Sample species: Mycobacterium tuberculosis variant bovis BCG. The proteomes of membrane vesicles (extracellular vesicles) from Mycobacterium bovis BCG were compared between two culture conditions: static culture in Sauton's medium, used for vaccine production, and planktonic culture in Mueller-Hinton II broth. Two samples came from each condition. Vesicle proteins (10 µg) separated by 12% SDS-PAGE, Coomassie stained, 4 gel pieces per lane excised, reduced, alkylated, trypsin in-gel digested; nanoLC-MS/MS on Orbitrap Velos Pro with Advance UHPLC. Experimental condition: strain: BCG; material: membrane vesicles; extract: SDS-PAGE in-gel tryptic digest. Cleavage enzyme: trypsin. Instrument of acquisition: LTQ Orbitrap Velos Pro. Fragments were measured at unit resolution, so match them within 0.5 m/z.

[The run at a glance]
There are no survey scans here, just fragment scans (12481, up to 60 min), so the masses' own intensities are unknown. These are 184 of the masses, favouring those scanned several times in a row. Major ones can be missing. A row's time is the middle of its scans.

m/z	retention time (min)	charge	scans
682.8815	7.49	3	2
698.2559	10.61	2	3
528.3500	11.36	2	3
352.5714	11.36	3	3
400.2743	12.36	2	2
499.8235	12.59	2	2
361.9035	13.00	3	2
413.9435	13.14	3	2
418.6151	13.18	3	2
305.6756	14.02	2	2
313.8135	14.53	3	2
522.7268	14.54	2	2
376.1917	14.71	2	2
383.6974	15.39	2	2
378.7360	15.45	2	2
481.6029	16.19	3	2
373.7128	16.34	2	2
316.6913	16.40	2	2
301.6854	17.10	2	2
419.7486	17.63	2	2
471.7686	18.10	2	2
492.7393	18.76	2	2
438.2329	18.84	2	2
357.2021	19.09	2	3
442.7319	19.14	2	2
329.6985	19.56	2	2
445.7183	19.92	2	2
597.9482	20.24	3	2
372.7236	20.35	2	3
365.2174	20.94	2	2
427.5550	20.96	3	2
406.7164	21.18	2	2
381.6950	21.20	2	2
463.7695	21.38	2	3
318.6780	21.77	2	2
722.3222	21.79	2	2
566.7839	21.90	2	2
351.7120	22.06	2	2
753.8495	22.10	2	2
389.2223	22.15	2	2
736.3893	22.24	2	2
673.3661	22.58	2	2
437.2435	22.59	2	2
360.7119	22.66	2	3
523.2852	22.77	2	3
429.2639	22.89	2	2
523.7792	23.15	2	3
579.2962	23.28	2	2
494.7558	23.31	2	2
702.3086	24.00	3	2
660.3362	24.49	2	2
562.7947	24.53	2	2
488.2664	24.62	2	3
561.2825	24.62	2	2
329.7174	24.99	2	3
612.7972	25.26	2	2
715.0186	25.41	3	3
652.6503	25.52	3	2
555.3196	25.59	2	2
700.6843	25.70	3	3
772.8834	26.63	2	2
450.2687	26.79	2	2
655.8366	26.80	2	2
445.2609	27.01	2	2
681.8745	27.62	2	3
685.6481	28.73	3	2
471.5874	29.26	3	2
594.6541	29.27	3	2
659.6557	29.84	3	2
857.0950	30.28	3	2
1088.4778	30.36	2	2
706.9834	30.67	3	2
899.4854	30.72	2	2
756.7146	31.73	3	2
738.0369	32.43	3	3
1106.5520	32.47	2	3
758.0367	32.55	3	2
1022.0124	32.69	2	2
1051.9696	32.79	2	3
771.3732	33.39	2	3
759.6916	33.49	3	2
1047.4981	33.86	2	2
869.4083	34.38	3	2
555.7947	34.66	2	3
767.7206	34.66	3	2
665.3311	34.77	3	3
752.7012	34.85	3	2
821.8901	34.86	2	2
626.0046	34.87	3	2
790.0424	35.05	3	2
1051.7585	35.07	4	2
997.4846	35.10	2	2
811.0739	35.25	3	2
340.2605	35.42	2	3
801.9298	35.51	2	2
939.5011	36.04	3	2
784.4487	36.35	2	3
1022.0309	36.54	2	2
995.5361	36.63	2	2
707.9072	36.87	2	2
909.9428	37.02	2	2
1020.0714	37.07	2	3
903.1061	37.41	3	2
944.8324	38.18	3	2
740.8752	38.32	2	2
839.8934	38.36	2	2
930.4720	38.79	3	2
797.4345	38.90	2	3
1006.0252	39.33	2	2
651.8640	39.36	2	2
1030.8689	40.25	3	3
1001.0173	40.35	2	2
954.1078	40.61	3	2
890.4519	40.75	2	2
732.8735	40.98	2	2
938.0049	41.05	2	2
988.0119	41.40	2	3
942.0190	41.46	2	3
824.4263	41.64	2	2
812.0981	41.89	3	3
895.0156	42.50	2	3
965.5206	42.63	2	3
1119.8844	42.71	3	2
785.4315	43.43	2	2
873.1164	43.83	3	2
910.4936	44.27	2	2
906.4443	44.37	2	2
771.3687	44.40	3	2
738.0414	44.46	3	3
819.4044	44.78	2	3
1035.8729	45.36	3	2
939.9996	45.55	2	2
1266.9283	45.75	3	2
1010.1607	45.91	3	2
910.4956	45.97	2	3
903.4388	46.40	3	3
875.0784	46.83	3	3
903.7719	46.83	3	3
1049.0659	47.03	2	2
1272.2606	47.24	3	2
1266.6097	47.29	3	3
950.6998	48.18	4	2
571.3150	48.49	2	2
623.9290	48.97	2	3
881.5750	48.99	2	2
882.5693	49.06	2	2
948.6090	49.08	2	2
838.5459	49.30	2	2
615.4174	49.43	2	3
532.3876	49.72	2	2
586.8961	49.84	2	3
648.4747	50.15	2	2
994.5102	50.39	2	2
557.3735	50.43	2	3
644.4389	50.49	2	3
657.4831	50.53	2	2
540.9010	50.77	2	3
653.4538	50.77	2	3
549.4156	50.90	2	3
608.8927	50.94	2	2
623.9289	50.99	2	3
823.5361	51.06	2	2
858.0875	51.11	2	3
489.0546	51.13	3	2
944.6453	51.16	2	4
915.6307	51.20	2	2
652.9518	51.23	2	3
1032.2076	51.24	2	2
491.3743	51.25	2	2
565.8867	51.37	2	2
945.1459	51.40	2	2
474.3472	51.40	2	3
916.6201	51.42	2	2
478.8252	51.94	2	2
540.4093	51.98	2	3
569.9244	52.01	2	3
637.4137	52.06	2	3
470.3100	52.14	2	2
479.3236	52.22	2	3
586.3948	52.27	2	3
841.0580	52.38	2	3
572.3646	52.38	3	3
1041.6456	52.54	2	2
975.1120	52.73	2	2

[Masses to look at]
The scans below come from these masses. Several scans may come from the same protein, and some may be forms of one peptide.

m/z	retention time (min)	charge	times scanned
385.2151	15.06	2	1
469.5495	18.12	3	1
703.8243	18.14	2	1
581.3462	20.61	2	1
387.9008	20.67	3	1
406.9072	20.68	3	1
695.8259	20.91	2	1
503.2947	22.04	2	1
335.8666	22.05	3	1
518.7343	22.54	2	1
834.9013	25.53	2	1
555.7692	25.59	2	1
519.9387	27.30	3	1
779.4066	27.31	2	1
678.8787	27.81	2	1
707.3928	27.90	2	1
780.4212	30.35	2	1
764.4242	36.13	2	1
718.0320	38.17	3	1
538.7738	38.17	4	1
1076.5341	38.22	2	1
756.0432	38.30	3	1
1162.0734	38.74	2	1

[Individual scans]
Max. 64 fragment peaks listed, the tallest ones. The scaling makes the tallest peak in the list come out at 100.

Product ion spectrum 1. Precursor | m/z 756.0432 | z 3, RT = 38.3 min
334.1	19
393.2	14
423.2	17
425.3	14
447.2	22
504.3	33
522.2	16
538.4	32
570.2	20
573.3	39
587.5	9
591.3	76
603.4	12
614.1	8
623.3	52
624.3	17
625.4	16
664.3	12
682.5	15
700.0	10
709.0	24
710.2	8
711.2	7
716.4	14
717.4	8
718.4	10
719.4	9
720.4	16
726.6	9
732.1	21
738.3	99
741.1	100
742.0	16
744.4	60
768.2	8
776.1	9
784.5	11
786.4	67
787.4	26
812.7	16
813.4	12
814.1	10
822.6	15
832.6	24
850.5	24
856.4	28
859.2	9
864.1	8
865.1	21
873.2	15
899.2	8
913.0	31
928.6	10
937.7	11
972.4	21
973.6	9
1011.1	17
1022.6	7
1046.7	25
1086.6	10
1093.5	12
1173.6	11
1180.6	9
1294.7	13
Best match: TPLIISGPADGASNWYTEFAR
How sure: 99%
Close rivals: none
Matched peaks: 393.2 y(3) | 425.3 b(4) | 522.2 y(4) | 538.4 b(5) | 587.5 y(9)^2 | 591.3 b(13)^2 | 623.3 y(5) | 624.3 y(5) iso1 | 682.5 b(7) | 709.0 y(12)^2 | 741.1 b(15)^2 | 744.4 y(13)^2 | 786.4 y(6) | 787.4 y(6) iso1 | 822.6 b(16)^2 | 832.6 b(9)-H2O | 850.5 b(9) | 864.1 b(17)-H2O^2 | 865.1 y(16)^2 | 873.2 b(17)^2 | 928.6 b(18)-H2O^2 | 937.7 b(18)^2 | 972.4 y(7) | 973.6 y(7) iso1 | 1011.1 b(19)^2 | 1022.6 b(11) | 1046.7 b(20)^2 | 1086.6 y(8) | 1093.5 b(12) | 1173.6 y(9) | 1180.6 b(13) | 1294.7 b(14)

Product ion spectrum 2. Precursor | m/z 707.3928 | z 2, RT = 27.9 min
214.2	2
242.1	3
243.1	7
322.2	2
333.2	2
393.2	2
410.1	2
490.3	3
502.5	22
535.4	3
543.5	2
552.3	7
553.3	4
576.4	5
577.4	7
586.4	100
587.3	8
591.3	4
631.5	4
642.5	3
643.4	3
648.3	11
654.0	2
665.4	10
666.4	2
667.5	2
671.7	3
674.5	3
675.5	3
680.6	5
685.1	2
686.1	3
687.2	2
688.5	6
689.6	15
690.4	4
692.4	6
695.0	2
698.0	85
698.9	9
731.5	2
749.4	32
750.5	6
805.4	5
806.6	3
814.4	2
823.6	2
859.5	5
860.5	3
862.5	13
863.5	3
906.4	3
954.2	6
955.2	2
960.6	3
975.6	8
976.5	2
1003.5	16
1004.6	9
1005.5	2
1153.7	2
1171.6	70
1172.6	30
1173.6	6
Best match: (cam)-GQPVLIGTTSVER
How sure: 70%
Close rivals: another sequence or form [30%]
Matched peaks: 243.1 b(2) | 322.2 b(3)-H2O | 490.3 y(4) | 535.4 b(5)-NH3 | 552.3 b(5) | 586.4 y(11)^2 | 591.3 y(5) | 648.3 b(6)-NH3 | 665.4 b(6) | 666.4 b(6) iso1 | 692.4 y(6) | 698.0 p-H2O^2 | 731.5 y(7)-H2O | 749.4 y(7) | 750.5 y(7) iso1 | 805.4 b(8)-H2O | 823.6 b(8) | 862.5 y(8) | 863.5 y(8) iso1 | 975.6 y(9) | 976.5 y(9) iso1 | 1153.7 y(11)-H2O | 1171.6 y(11) | 1172.6 y(11) iso1

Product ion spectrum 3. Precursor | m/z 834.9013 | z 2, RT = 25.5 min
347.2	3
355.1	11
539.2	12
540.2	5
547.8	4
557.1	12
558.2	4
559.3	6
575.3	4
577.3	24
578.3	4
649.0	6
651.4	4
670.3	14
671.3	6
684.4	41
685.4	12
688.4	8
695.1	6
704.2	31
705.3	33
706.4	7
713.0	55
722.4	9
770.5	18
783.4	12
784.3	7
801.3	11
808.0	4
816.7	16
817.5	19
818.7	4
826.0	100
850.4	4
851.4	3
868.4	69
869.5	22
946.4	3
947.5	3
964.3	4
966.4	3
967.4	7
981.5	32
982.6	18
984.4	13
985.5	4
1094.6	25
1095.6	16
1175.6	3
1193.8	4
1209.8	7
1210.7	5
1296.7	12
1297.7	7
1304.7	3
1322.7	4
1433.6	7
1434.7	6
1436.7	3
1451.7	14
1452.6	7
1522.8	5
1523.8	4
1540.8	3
Best match: EDQSDLIYKTEEAK
How sure: 99%
Close rivals: none
Matched peaks: 347.2 y(3) | 355.1 b(3)-H2O | 547.8 y(9)^2 | 557.1 b(5)-H2O | 559.3 y(5)-H2O | 575.3 b(5) | 577.3 y(5) | 578.3 y(5) iso1 | 649.0 y(11)^2 | 670.3 b(6)-H2O | 688.4 b(6) or y(6)-NH3 | 705.3 y(6) | 706.4 y(6) iso1 | 713.0 y(12)^2 | 770.5 y(13)^2 | 783.4 b(7)-H2O | 801.3 b(7) | 826.0 p-H2O^2 | 850.4 y(7)-H2O | 868.4 y(7) | 869.5 y(7) iso1 | 946.4 b(8)-H2O | 964.3 b(8) | 981.5 y(8) | 982.6 y(8) iso1 | 1094.6 y(9) | 1095.6 y(9) iso1 | 1175.6 b(10)-H2O | 1296.7 y(11) | 1297.7 y(11) iso1 | 1304.7 b(11)-H2O | 1322.7 b(11) | 1433.6 b(12)-H2O | 1451.7 b(12) | 1452.6 b(12) iso1

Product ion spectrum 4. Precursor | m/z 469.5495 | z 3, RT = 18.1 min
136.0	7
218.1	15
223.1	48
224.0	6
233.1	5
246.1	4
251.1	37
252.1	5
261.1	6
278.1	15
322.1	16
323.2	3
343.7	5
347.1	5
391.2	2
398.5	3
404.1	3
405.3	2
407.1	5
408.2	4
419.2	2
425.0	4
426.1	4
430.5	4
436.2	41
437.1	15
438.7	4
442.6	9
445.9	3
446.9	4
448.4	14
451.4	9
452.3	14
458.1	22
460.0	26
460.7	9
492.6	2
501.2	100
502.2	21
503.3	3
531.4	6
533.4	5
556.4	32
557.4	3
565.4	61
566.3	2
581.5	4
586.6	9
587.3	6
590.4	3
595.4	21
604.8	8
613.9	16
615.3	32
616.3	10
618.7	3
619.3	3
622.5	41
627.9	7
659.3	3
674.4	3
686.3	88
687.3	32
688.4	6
Best match: YNEGM(ox)HQAIEAK
How sure: 99%
Close rivals: none
Matched peaks: 218.1 y(2) | 278.1 b(2) | 347.1 y(3) | 407.1 b(3) | 460.0 y(4) | 501.2 y(9)^2 | 531.4 y(5) | 565.4 y(10)^2 | 595.4 b(10)^2 | 622.5 y(11)^2 | 659.3 y(6)

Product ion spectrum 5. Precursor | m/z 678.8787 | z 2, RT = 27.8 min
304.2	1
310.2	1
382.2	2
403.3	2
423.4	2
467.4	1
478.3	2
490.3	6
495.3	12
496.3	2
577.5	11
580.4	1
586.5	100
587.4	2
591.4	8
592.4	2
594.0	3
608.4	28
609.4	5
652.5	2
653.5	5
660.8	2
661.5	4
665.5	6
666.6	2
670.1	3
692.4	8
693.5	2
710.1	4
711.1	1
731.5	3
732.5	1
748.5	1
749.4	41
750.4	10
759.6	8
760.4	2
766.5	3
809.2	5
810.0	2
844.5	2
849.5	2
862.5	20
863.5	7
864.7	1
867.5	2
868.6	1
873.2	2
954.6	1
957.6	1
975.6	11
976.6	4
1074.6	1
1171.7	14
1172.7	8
Best match: GQPVLIGTTSVER
How sure: 99%
Close rivals: none
Matched peaks: 304.2 y(2) | 382.2 b(4) | 403.3 y(3) | 478.3 b(5)-NH3 | 490.3 y(4) | 495.3 b(5) | 496.3 b(5) iso1 | 577.5 y(11)-H2O^2 | 586.5 y(11)^2 | 591.4 y(5) | 592.4 y(5) iso1 | 608.4 b(6) | 609.4 b(6) iso1 | 665.5 b(7) | 666.6 b(7) iso1 | 670.1 p-H2O^2 | 692.4 y(6) | 693.5 y(6) iso1 | 731.5 y(7)-H2O | 732.5 y(7)-H2O iso1 | 748.5 b(8)-H2O | 749.4 y(7) | 750.4 y(7) iso1 | 766.5 b(8) | 849.5 b(9)-H2O | 862.5 y(8) | 863.5 y(8) iso1 | 867.5 b(9) | 868.6 b(9) iso1 | 975.6 y(9) | 976.6 y(9) iso1 | 1171.7 y(11) | 1172.7 y(11) iso1

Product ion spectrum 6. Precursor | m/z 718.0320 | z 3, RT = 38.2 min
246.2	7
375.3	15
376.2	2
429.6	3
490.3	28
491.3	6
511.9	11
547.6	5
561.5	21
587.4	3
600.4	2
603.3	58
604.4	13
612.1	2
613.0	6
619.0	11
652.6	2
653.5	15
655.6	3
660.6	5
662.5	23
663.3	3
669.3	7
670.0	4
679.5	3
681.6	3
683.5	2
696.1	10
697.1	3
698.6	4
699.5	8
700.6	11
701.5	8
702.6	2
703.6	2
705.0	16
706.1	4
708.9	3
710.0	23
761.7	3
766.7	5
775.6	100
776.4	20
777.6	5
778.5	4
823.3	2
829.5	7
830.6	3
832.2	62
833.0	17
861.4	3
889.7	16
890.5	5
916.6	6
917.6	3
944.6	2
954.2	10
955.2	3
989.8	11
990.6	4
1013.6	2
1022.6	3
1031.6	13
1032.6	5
Best match: GHHYAIVDEVDSILIDEAR
How sure: 99%
Close rivals: none
Matched peaks: 246.2 y(2) | 375.3 y(3) | 376.2 y(3) iso1 | 490.3 y(4) | 491.3 y(4) iso1 | 511.9 b(9)^2 | 561.5 b(10)^2 | 603.3 y(5) | 604.4 y(5) iso1 | 619.0 b(11)^2 | 653.5 b(12)-H2O^2 or y(17)^3 | 662.5 b(12)^2 | 699.5 y(6)-NH3 or y(18)^3 | 710.0 b(13)-H2O^2 | 775.6 b(14)^2 | 832.2 b(15)^2 | 889.7 b(16)^2 | 916.6 y(8) | 917.6 y(8) iso1 | 954.2 b(17)^2 | 989.8 b(18)^2 | 1022.6 b(9) | 1031.6 y(9) | 1032.6 y(9) iso1

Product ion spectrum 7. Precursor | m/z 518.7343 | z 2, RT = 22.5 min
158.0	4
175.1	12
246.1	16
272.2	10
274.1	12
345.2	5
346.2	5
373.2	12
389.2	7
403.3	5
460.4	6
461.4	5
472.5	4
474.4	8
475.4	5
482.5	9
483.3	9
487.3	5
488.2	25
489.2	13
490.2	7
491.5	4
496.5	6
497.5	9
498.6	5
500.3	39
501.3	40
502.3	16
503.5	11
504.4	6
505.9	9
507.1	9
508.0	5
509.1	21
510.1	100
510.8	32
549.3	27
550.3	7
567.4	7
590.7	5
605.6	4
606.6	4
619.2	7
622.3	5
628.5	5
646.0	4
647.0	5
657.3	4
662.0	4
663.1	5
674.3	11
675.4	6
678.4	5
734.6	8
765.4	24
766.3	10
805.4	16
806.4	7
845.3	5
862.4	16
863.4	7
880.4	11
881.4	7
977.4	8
Best match: RDSEWMGR
How sure: 99%
Close rivals: none
Matched peaks: 158.0 y(1)-NH3 | 175.1 y(1) | 272.2 b(2) | 345.2 y(3)-H2O | 488.2 b(4) | 510.1 p-H2O^2 | 549.3 y(4) | 550.3 y(4) iso1 | 657.3 b(5)-NH3 | 674.3 b(5) | 675.4 b(5) iso1 | 678.4 y(5) | 765.4 y(6) | 766.3 y(6) iso1 | 805.4 b(6) | 806.4 b(6) iso1 | 845.3 b(7)-NH3 | 862.4 b(7) | 880.4 y(7) | 881.4 y(7) iso1

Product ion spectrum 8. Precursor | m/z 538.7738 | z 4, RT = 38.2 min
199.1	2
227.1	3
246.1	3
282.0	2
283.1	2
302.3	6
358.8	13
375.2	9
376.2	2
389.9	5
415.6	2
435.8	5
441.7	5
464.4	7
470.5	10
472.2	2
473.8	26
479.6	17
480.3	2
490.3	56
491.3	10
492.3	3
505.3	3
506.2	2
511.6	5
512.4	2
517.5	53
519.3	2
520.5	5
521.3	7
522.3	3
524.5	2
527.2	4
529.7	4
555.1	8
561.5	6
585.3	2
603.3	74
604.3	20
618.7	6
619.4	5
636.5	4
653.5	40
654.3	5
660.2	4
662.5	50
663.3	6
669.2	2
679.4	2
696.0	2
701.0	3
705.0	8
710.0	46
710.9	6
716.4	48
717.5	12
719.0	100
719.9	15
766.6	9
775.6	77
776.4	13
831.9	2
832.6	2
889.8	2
The same neutral mass as scan 6, at another charge and at about the same time. Shared peaks include that scan's b(10)^2, b(12)^2, b(14)^2, b(16)^2, y(2), y(3), y(4) and y(5).
Best match: GHHYAIVDEVDSILIDEAR
How sure: 99%
Close rivals: none
Matched peaks: 246.1 y(2) | 302.3 y(5)^2 | 358.8 y(6)^2 | 375.2 y(3) | 376.2 y(3) iso1 | 389.9 b(7)^2 | 479.6 b(13)^3 | 490.3 y(4) | 491.3 y(4) iso1 | 517.5 b(14)^3 | 561.5 b(10)^2 | 603.3 y(5) | 604.3 y(5) iso1 | 653.5 y(17)^3 or b(12)-H2O^2 | 662.5 b(12)^2 | 710.0 b(13)-H2O^2 | 716.4 y(6) | 717.5 y(6) iso1 | 719.0 b(13)^2 | 766.6 b(14)-H2O^2 | 775.6 b(14)^2 | 889.8 b(16)^2

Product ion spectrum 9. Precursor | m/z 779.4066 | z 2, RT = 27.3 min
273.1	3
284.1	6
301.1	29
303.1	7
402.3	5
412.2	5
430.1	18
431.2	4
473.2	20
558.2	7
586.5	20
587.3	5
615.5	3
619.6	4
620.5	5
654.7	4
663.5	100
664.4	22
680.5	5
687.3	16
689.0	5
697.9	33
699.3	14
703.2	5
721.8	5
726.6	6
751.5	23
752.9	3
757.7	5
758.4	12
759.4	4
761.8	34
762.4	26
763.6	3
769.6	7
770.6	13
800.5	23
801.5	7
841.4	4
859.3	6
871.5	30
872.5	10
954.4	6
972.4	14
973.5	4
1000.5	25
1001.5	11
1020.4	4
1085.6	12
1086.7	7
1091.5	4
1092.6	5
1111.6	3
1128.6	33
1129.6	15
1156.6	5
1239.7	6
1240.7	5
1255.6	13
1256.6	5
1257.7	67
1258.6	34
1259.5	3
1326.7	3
Best match: YHEQEATIIAVAGR
How sure: 99%
Close rivals: none
Matched peaks: 273.1 a(2) | 284.1 b(2)-NH3 | 301.1 b(2) | 303.1 y(3) | 412.2 b(3)-H2O | 430.1 b(3) | 431.2 b(3) iso1 | 473.2 y(5) | 558.2 b(4) | 586.5 y(6) | 587.3 y(6) iso1 | 687.3 b(5) | 697.9 y(13)^2 | 699.3 y(7) | 758.4 b(6) | 759.4 b(6) iso1 | 770.6 p-H2O^2 | 800.5 y(8) | 801.5 y(8) iso1 | 841.4 b(7)-H2O | 859.3 b(7) | 871.5 y(9) | 872.5 y(9) iso1 | 954.4 b(8)-H2O | 972.4 b(8) | 973.5 b(8) iso1 | 1000.5 y(10) | 1001.5 y(10) iso1 | 1085.6 b(9) | 1086.7 b(9) iso1 | 1111.6 y(11)-NH3 | 1128.6 y(11) | 1129.6 y(11) iso1 | 1156.6 b(10) | 1239.7 y(12)-H2O | 1255.6 b(11) | 1256.6 b(11) iso1 | 1257.7 y(12) | 1258.6 y(12) iso1 | 1326.7 b(12)

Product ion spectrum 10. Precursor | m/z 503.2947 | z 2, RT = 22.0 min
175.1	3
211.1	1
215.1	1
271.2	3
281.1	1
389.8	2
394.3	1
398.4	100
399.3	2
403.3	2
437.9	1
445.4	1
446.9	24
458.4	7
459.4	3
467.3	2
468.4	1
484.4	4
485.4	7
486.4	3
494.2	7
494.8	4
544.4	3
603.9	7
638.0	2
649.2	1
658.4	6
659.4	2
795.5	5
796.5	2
Best match: IPHNVLNAK
How sure: 99%
Close rivals: none
Matched peaks: 398.4 y(7)^2 | 446.9 y(8)^2 | 658.4 y(6) | 659.4 y(6) iso1 | 795.5 y(7) | 796.5 y(7) iso1

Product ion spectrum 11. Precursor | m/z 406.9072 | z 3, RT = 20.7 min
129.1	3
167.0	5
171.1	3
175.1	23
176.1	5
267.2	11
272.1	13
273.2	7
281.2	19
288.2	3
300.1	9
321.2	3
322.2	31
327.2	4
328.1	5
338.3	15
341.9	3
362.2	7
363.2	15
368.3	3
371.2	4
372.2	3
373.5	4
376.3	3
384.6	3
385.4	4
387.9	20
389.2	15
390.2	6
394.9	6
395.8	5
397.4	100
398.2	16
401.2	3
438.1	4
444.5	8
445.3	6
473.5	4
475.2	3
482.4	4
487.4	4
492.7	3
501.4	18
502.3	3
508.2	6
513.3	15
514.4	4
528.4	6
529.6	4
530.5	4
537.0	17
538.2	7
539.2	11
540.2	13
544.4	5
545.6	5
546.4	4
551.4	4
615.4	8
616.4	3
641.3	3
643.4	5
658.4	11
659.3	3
Best match: (cam)-RIPHNVLNAK
How sure: 60%
Close rivals: RIPH(cam)NVLNAK [10%]; another sequence or form [30%]
Too few site-determining ions to place the modification firmly.
Matched peaks, taking the likeliest candidate: 281.2 b(4)^2 | 327.2 b(2) | 338.3 b(5)^2 | 387.9 b(6)^2 | 501.4 b(8)^2 | 537.0 b(9)^2 | 658.4 y(6) | 659.3 y(6) iso1

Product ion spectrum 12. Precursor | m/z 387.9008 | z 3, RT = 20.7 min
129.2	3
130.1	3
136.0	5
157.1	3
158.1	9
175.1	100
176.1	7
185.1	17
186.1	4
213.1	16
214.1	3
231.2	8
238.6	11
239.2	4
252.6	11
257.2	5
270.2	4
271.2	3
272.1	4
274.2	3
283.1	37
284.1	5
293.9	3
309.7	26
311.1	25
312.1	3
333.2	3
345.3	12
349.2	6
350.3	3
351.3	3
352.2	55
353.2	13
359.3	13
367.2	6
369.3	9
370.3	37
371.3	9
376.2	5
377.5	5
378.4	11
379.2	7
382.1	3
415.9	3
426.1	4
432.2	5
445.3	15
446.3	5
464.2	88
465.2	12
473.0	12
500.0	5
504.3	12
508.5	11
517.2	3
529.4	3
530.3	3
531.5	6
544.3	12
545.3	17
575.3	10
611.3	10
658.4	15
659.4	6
Best match: RIPHNVLNAK
How sure: 99%
Close rivals: none
Matched peaks: 252.6 b(4)^2 | 270.2 b(2) | 309.7 b(5)^2 | 349.2 b(3)-H2O | 359.3 b(6)^2 | 367.2 b(3) | 445.3 y(4) | 446.3 y(4) iso1 | 464.2 b(8)-H2O^2 or b(8)-NH3^2 | 473.0 b(8)^2 | 504.3 b(4) | 508.5 b(9)^2 | 544.3 y(5) | 658.4 y(6) | 659.4 y(6) iso1

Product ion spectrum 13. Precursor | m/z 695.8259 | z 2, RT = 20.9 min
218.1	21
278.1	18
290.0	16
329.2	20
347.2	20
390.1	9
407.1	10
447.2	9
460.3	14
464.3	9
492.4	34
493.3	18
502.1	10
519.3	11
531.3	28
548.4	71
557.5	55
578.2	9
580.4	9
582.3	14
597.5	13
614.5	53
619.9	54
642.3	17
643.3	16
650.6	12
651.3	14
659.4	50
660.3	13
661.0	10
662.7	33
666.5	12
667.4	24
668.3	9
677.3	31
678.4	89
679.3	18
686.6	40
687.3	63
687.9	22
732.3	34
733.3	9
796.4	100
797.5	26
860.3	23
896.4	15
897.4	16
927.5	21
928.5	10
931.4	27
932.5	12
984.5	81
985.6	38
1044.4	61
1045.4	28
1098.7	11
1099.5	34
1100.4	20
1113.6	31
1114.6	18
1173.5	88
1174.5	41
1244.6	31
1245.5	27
Relative to scan 4, this peptide measures about 15.99 Da lighter. Recurring here: scan 4's b(2), b(3), y(2), y(3), y(4), y(5) and y(6). Shifted by that mass, divided by the ion's charge: that scan's y(10)^2 to 557.5, y(11)^2 to 614.5.
Best match: YNEGMHQAIEAK
How sure: 99%
Close rivals: none
Matched peaks: 218.1 y(2) | 278.1 b(2) | 329.2 y(3)-H2O | 347.2 y(3) | 390.1 b(3)-NH3 | 407.1 b(3) | 447.2 b(4)-NH3 | 460.3 y(4) | 464.3 b(4) or y(8)^2 | 531.3 y(5) | 557.5 y(10)^2 | 578.2 b(5)-NH3 | 614.5 y(11)^2 | 642.3 y(6)-NH3 | 659.4 y(6) | 660.3 y(6) iso1 | 686.6 p-H2O^2 | 732.3 b(6) | 733.3 b(6) iso1 | 796.4 y(7) | 797.5 y(7) iso1 | 860.3 b(7) | 927.5 y(8) | 928.5 y(8) iso1 | 931.4 b(8) | 932.5 b(8) iso1 | 984.5 y(9) | 985.6 y(9) iso1 | 1044.4 b(9) | 1045.4 b(9) iso1 | 1113.6 y(10) | 1114.6 y(10) iso1 | 1173.5 b(10) | 1174.5 b(10) iso1 | 1244.6 b(11) | 1245.5 b(11) iso1

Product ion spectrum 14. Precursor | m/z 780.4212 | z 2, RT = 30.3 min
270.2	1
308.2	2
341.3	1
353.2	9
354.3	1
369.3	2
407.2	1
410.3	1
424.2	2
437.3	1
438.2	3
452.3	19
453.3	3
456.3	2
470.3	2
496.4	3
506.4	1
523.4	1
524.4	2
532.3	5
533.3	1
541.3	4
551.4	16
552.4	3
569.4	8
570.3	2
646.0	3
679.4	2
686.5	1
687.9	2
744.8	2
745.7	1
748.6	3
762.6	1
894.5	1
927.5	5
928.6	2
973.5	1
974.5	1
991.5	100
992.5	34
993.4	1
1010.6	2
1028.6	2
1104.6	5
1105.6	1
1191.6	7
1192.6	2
Best match: LGVVSIPTNM(ox)PM(ox)IR
How sure: 99%
Close rivals: none
Matched peaks: 438.2 b(5)-H2O | 456.3 b(5) | 496.4 y(8)^2 | 532.3 y(4) | 533.3 y(4) iso1 | 541.3 a(6) | 551.4 b(6)-H2O | 569.4 b(6) | 570.3 b(6) iso1 | 646.0 y(11)^2 | 679.4 y(5) | 991.5 y(8) | 992.5 y(8) iso1 | 1028.6 b(10) | 1104.6 y(9) | 1105.6 y(9) iso1 | 1191.6 y(10) | 1192.6 y(10) iso1

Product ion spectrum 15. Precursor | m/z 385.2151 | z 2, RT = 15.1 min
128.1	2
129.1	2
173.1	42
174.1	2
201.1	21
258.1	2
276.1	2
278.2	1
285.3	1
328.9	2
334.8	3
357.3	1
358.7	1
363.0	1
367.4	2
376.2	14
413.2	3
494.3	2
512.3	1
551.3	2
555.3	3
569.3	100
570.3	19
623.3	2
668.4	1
Best match: TVGVHEK
How sure: 99%
Close rivals: none
Matched peaks: 173.1 a(2) | 201.1 b(2) | 276.1 y(2) | 334.8 y(6)^2 | 376.2 p-H2O^2 | 413.2 y(3) | 551.3 y(5)-H2O | 569.3 y(5) | 570.3 y(5) iso1 | 623.3 b(6)

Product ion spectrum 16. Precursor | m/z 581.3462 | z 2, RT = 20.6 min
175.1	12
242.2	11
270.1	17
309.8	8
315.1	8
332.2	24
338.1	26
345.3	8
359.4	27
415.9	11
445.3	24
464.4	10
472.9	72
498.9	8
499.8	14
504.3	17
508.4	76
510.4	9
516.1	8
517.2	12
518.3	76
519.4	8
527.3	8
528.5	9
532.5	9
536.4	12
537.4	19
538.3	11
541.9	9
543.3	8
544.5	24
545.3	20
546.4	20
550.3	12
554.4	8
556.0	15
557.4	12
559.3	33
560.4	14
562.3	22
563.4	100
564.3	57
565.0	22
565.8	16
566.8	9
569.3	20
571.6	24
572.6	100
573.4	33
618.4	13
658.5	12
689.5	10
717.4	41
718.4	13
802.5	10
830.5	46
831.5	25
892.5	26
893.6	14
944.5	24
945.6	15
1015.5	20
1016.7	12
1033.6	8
The same neutral mass as scan 12, in a different charge state and at about the same time. Shared peaks include that scan's b(2), b(4), b(5)^2, b(8)^2, b(9)^2, y(4) and y(6).
Best match: RIPHNVLNAK
How sure: 99%
Close rivals: none
Matched peaks: 242.2 a(2) | 270.1 b(2) | 309.8 b(5)^2 | 315.1 y(3)-NH3 | 332.2 y(3) | 445.3 y(4) | 472.9 b(8)^2 | 504.3 b(4) | 508.4 b(9)^2 | 527.3 y(5)-NH3 | 572.6 p-H2O^2 | 618.4 b(5) | 658.5 y(6) | 717.4 b(6) | 718.4 b(6) iso1 | 802.5 a(7) | 830.5 b(7) | 831.5 b(7) iso1 | 892.5 y(8) | 893.6 y(8) iso1 | 944.5 b(8) | 945.6 b(8) iso1 | 1015.5 b(9) | 1016.7 b(9) iso1

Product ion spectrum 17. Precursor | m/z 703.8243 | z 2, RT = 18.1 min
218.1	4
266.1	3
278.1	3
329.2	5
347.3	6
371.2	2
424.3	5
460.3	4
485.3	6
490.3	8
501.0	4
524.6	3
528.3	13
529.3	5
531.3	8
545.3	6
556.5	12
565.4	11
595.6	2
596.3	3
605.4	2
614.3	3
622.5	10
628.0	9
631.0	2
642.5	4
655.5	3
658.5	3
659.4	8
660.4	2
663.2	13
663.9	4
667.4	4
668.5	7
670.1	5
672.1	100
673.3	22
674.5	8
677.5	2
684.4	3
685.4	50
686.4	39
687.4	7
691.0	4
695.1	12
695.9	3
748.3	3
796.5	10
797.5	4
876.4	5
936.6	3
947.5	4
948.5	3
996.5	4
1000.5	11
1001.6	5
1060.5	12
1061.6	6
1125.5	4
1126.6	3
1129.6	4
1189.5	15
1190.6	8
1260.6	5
Same neutral mass as scan 4, at another charge and at about the same time. Recurring here: that scan's y(2), y(3), y(4), y(5), y(6), y(9)^2, y(10)^2 and y(11)^2.
Best match: YNEGM(ox)HQAIEAK
How sure: 99%
Close rivals: none
Matched peaks: 218.1 y(2) | 278.1 b(2) | 329.2 y(3)-H2O | 347.3 y(3) | 460.3 y(4) | 501.0 y(9)^2 | 531.3 y(5) | 556.5 y(10)-H2O^2 | 565.4 y(10)^2 | 622.5 y(11)^2 | 659.4 y(6) | 660.4 y(6) iso1 | 695.1 p-H2O^2 | 748.3 b(6) | 796.5 y(7) | 797.5 y(7) iso1 | 876.4 b(7) | 947.5 b(8) | 948.5 b(8) iso1 | 1000.5 y(9) | 1001.6 y(9) iso1 | 1060.5 b(9) | 1061.6 b(9) iso1 | 1129.6 y(10) | 1189.5 b(10) | 1190.6 b(10) iso1 | 1260.6 b(11)

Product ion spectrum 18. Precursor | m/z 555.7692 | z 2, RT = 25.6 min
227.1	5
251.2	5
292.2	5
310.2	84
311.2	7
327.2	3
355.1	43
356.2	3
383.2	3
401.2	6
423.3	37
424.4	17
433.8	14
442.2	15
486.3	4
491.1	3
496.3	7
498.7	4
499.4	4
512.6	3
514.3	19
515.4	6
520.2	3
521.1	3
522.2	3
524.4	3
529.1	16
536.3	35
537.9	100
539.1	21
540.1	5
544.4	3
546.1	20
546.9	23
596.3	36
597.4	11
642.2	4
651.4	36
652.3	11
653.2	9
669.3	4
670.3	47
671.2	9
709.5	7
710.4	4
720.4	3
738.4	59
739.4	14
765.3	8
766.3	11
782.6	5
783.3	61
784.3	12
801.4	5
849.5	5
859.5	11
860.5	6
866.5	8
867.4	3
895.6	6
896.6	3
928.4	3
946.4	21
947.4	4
Relative to scan 3, the neutral mass is about 558.26 Da lighter. The peaks in common include that scan's b(7). Moved by the same mass, divided by the ion's charge: that scan's y(7) to 310.2 (y(2) here), y(8) to 423.3 (y(3) here), y(9) to 536.3 (y(4) here), y(11) to 738.4 (y(6) here), y(12)^2 to 433.8 (y(7)^2 here).
Best match: EDQSDLIYK
How sure: 99%
Close rivals: none
Matched peaks: 227.1 b(2)-H2O | 292.2 y(2)-H2O | 310.2 y(2) | 355.1 b(3)-H2O | 423.3 y(3) | 433.8 y(7)^2 | 442.2 b(4)-H2O | 536.3 y(4) | 546.9 p-H2O^2 | 651.4 y(5) | 652.3 y(5) iso1 | 670.3 b(6)-H2O | 720.4 y(6)-H2O | 738.4 y(6) | 739.4 y(6) iso1 | 783.3 b(7)-H2O | 801.4 b(7) | 866.5 y(7) | 867.4 y(7) iso1 | 946.4 b(8)-H2O

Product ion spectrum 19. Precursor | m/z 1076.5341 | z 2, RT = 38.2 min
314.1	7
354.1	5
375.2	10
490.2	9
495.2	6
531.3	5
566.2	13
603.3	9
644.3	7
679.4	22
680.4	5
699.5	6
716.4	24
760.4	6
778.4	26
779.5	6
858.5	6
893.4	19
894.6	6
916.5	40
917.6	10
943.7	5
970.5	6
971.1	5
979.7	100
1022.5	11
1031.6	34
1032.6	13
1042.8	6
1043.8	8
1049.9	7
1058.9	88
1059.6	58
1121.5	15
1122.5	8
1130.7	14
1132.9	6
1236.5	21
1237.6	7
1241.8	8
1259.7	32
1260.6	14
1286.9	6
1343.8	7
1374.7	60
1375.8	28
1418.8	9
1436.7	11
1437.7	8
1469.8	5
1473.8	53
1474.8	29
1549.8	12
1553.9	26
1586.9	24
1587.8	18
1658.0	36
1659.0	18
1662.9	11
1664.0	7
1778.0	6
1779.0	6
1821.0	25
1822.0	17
The same neutral mass as scan 8, at another charge and at about the same time. Shared peaks include scan 8's y(3), y(4), y(5) and y(6).
Best match: GHHYAIVDEVDSILIDEAR
How sure: 99%
Close rivals: none
Matched peaks: 314.1 b(3)-H2O | 375.2 y(3) | 490.2 y(4) | 495.2 b(4) | 566.2 b(5) | 603.3 y(5) | 679.4 b(6) | 680.4 b(6) iso1 | 699.5 y(6)-NH3 | 716.4 y(6) | 760.4 b(7)-H2O | 778.4 b(7) | 779.5 b(7) iso1 | 893.4 b(8) | 894.6 b(8) iso1 | 916.5 y(8) | 917.6 y(8) iso1 | 970.5 y(17)-H2O^2 | 979.7 y(17)^2 | 1022.5 b(9) | 1031.6 y(9) | 1032.6 y(9) iso1 | 1121.5 b(10) | 1122.5 b(10) iso1 | 1130.7 y(10) | 1236.5 b(11) | 1237.6 b(11) iso1 | 1259.7 y(11) | 1260.6 y(11) iso1 | 1374.7 y(12) | 1375.8 y(12) iso1 | 1418.8 b(13)-H2O | 1436.7 b(13) | 1437.7 b(13) iso1 | 1473.8 y(13) | 1474.8 y(13) iso1 | 1549.8 b(14) | 1586.9 y(14) | 1587.8 y(14) iso1 | 1658.0 y(15) | 1659.0 y(15) iso1 | 1662.9 b(15) | 1664.0 b(15) iso1 | 1778.0 b(16) | 1779.0 b(16) iso1 | 1821.0 y(16) | 1822.0 y(16) iso1

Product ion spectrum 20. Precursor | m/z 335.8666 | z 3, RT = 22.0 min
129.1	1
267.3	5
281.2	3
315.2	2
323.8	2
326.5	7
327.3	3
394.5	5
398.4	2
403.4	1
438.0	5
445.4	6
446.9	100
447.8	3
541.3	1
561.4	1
Best match: IPHNVLNAK
How sure: 99%
Close rivals: none
Matched peaks: 281.2 b(5)^2 | 315.2 y(3)-NH3 | 445.4 y(4) | 446.9 y(8)^2 | 561.4 b(5)

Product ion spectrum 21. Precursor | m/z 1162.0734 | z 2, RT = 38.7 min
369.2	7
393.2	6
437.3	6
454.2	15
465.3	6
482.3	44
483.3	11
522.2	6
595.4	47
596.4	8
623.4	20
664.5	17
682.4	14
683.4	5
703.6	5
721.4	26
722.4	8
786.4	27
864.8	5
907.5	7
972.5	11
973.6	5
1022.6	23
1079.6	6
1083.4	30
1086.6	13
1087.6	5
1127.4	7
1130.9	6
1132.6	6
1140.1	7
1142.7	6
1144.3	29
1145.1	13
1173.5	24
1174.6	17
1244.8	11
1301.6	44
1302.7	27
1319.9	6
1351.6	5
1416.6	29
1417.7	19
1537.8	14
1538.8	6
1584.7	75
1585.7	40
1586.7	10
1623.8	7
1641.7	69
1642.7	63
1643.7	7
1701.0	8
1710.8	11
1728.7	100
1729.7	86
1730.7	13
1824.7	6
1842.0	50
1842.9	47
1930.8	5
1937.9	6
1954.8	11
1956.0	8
Against scan 1, the neutral mass is about 57.02 Da heavier. The peaks in common include scan 1's y(3), y(4), y(5), y(6), y(7), y(8), y(9) and y(16)^2. Shifted by that mass: scan 1's b(4) to 482.3, b(5) to 595.4, b(9) to 907.5, b(11) to 1079.6, b(14) to 1351.6.
Best match: (cam)-TPLIISGPADGASNWYTEFAR
How sure: 90%
Close rivals: none
Matched peaks: 369.2 b(3) | 393.2 y(3) | 454.2 a(4) | 465.3 b(4)-NH3 | 482.3 b(4) | 483.3 b(4) iso1 | 522.2 y(4) | 595.4 b(5) | 596.4 b(5) iso1 | 623.4 y(5) | 664.5 b(6)-H2O | 682.4 b(6) | 683.4 b(6) iso1 | 721.4 b(7)-H2O | 786.4 y(6) | 864.8 y(16)^2 | 907.5 b(9) | 972.5 y(7) | 973.6 y(7) iso1 | 1022.6 b(10) | 1079.6 b(11) | 1083.4 y(20)^2 | 1086.6 y(8) | 1087.6 y(8) iso1 | 1132.6 b(12)-H2O | 1173.5 y(9) | 1174.6 y(9) iso1 | 1244.8 y(10) | 1301.6 y(11) | 1302.7 y(11) iso1 | 1351.6 b(14) | 1416.6 y(12) | 1417.7 y(12) iso1 | 1537.8 b(15) | 1538.8 b(15) iso1 | 1584.7 y(14) | 1585.7 y(14) iso1 | 1623.8 y(15)-H2O | 1641.7 y(15) | 1642.7 y(15) iso1 | 1701.0 b(16) | 1710.8 y(16)-H2O | 1728.7 y(16) | 1729.7 y(16) iso1 | 1842.0 y(17) | 1842.9 y(17) iso1 | 1930.8 b(18) | 1937.9 y(18)-NH3 | 1954.8 y(18) | 1956.0 y(18) iso1

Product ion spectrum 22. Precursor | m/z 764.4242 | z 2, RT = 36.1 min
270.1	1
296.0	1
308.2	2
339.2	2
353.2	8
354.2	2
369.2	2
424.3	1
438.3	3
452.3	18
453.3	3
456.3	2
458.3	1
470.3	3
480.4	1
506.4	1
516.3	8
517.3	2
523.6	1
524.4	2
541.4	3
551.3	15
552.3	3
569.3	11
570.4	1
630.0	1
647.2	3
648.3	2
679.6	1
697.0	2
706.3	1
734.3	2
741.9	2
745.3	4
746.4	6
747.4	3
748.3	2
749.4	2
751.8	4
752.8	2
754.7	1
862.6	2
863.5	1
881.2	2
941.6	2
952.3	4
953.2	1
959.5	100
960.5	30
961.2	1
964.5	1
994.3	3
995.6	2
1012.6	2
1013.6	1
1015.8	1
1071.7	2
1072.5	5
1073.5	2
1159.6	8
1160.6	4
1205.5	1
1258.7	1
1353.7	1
Relative to scan 14, the neutral mass is about 31.99 Da lighter. Recurring here: that scan's b(5) and b(6). Shifted by that mass: that scan's y(5) to 647.2, y(8) to 959.5, y(9) to 1072.5, y(10) to 1159.6.
Best match: LGVVSIPTNMPMIR
How sure: 99%
Close rivals: none
Matched peaks: 438.3 b(5)-H2O | 456.3 b(5) | 516.3 y(4) | 517.3 y(4) iso1 | 541.4 a(6) | 551.3 b(6)-H2O | 569.3 b(6) | 570.4 b(6) iso1 | 647.2 y(5) | 959.5 y(8) | 960.5 y(8) iso1 | 1072.5 y(9) | 1073.5 y(9) iso1 | 1159.6 y(10) | 1160.6 y(10) iso1

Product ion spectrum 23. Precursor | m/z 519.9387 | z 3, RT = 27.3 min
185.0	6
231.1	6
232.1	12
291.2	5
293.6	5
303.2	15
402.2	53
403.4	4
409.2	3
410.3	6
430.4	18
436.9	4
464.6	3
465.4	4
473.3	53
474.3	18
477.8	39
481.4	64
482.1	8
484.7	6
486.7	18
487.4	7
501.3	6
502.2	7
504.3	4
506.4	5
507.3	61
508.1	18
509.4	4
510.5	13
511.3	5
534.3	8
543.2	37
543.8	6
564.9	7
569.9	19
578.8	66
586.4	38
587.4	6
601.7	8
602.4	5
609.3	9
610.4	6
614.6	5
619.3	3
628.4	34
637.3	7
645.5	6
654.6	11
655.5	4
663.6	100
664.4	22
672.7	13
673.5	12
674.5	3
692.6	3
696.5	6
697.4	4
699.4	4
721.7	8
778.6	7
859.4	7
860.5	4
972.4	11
Same neutral mass as scan 9, at another charge and at about the same time. Recurring here: scan 9's b(7), b(8), y(3), y(5), y(6) and y(7).
Best match: YHEQEATIIAVAGR
How sure: 99%
Close rivals: none
Matched peaks: 232.1 y(2) | 303.2 y(3) | 402.2 y(4) | 403.4 y(4) iso1 | 430.4 b(7)^2 | 473.3 y(5) | 474.3 y(5) iso1 | 477.8 b(8)-H2O^2 | 486.7 b(8)^2 | 534.3 b(9)-H2O^2 | 543.2 b(9)^2 | 564.9 y(11)^2 | 569.9 b(10)-H2O^2 | 578.8 b(10)^2 | 586.4 y(6) | 587.4 y(6) iso1 | 628.4 b(11)^2 | 663.6 b(12)^2 | 692.6 b(13)^2 | 699.4 y(7) | 859.4 b(7) | 860.5 b(7) iso1 | 972.4 b(8)

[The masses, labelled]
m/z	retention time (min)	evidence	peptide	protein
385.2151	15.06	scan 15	TVGVHEK	secA1
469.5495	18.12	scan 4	YNEGM(ox)HQAIEAK	secA1
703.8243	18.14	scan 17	YNEGM(ox)HQAIEAK	secA1
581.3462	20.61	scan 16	RIPHNVLNAK	secA1
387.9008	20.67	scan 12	RIPHNVLNAK	secA1
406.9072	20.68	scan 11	(cam)-RIPHNVLNAK (uncertain)	secA1, if the peptide is right
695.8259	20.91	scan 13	YNEGMHQAIEAK	secA1
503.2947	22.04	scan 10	IPHNVLNAK	secA1
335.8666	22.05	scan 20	IPHNVLNAK	secA1
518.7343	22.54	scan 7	RDSEWMGR	secA1
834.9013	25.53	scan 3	EDQSDLIYKTEEAK	secA1
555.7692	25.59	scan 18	EDQSDLIYK	secA1
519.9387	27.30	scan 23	YHEQEATIIAVAGR	secA1
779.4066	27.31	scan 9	YHEQEATIIAVAGR	secA1
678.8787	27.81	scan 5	GQPVLIGTTSVER	secA1
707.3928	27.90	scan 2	(cam)-GQPVLIGTTSVER (uncertain)	secA1, if the peptide is right
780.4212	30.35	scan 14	LGVVSIPTNM(ox)PM(ox)IR	secA1
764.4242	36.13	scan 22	LGVVSIPTNMPMIR	secA1
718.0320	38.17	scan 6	GHHYAIVDEVDSILIDEAR	secA1
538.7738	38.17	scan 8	GHHYAIVDEVDSILIDEAR	secA1
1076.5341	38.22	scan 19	GHHYAIVDEVDSILIDEAR	secA1
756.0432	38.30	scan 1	TPLIISGPADGASNWYTEFAR	secA1
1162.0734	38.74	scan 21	(cam)-TPLIISGPADGASNWYTEFAR	secA1

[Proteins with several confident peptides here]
- Scans 1, 3, 4, 5, 6, 7, 8, 9, 10, 12, 13, 14, 15, 16, 17, 18, 19, 20, 21, 22 and 23: 12 peptides of Protein translocase subunit SecA 1 (secA1, P9WGP5). These scans cover residues 137-144, 201-240, 259-265, 330-341, 388-415, 430-442 and 454-477 of its 949 residues. Scans 2 and 11 may belong here too.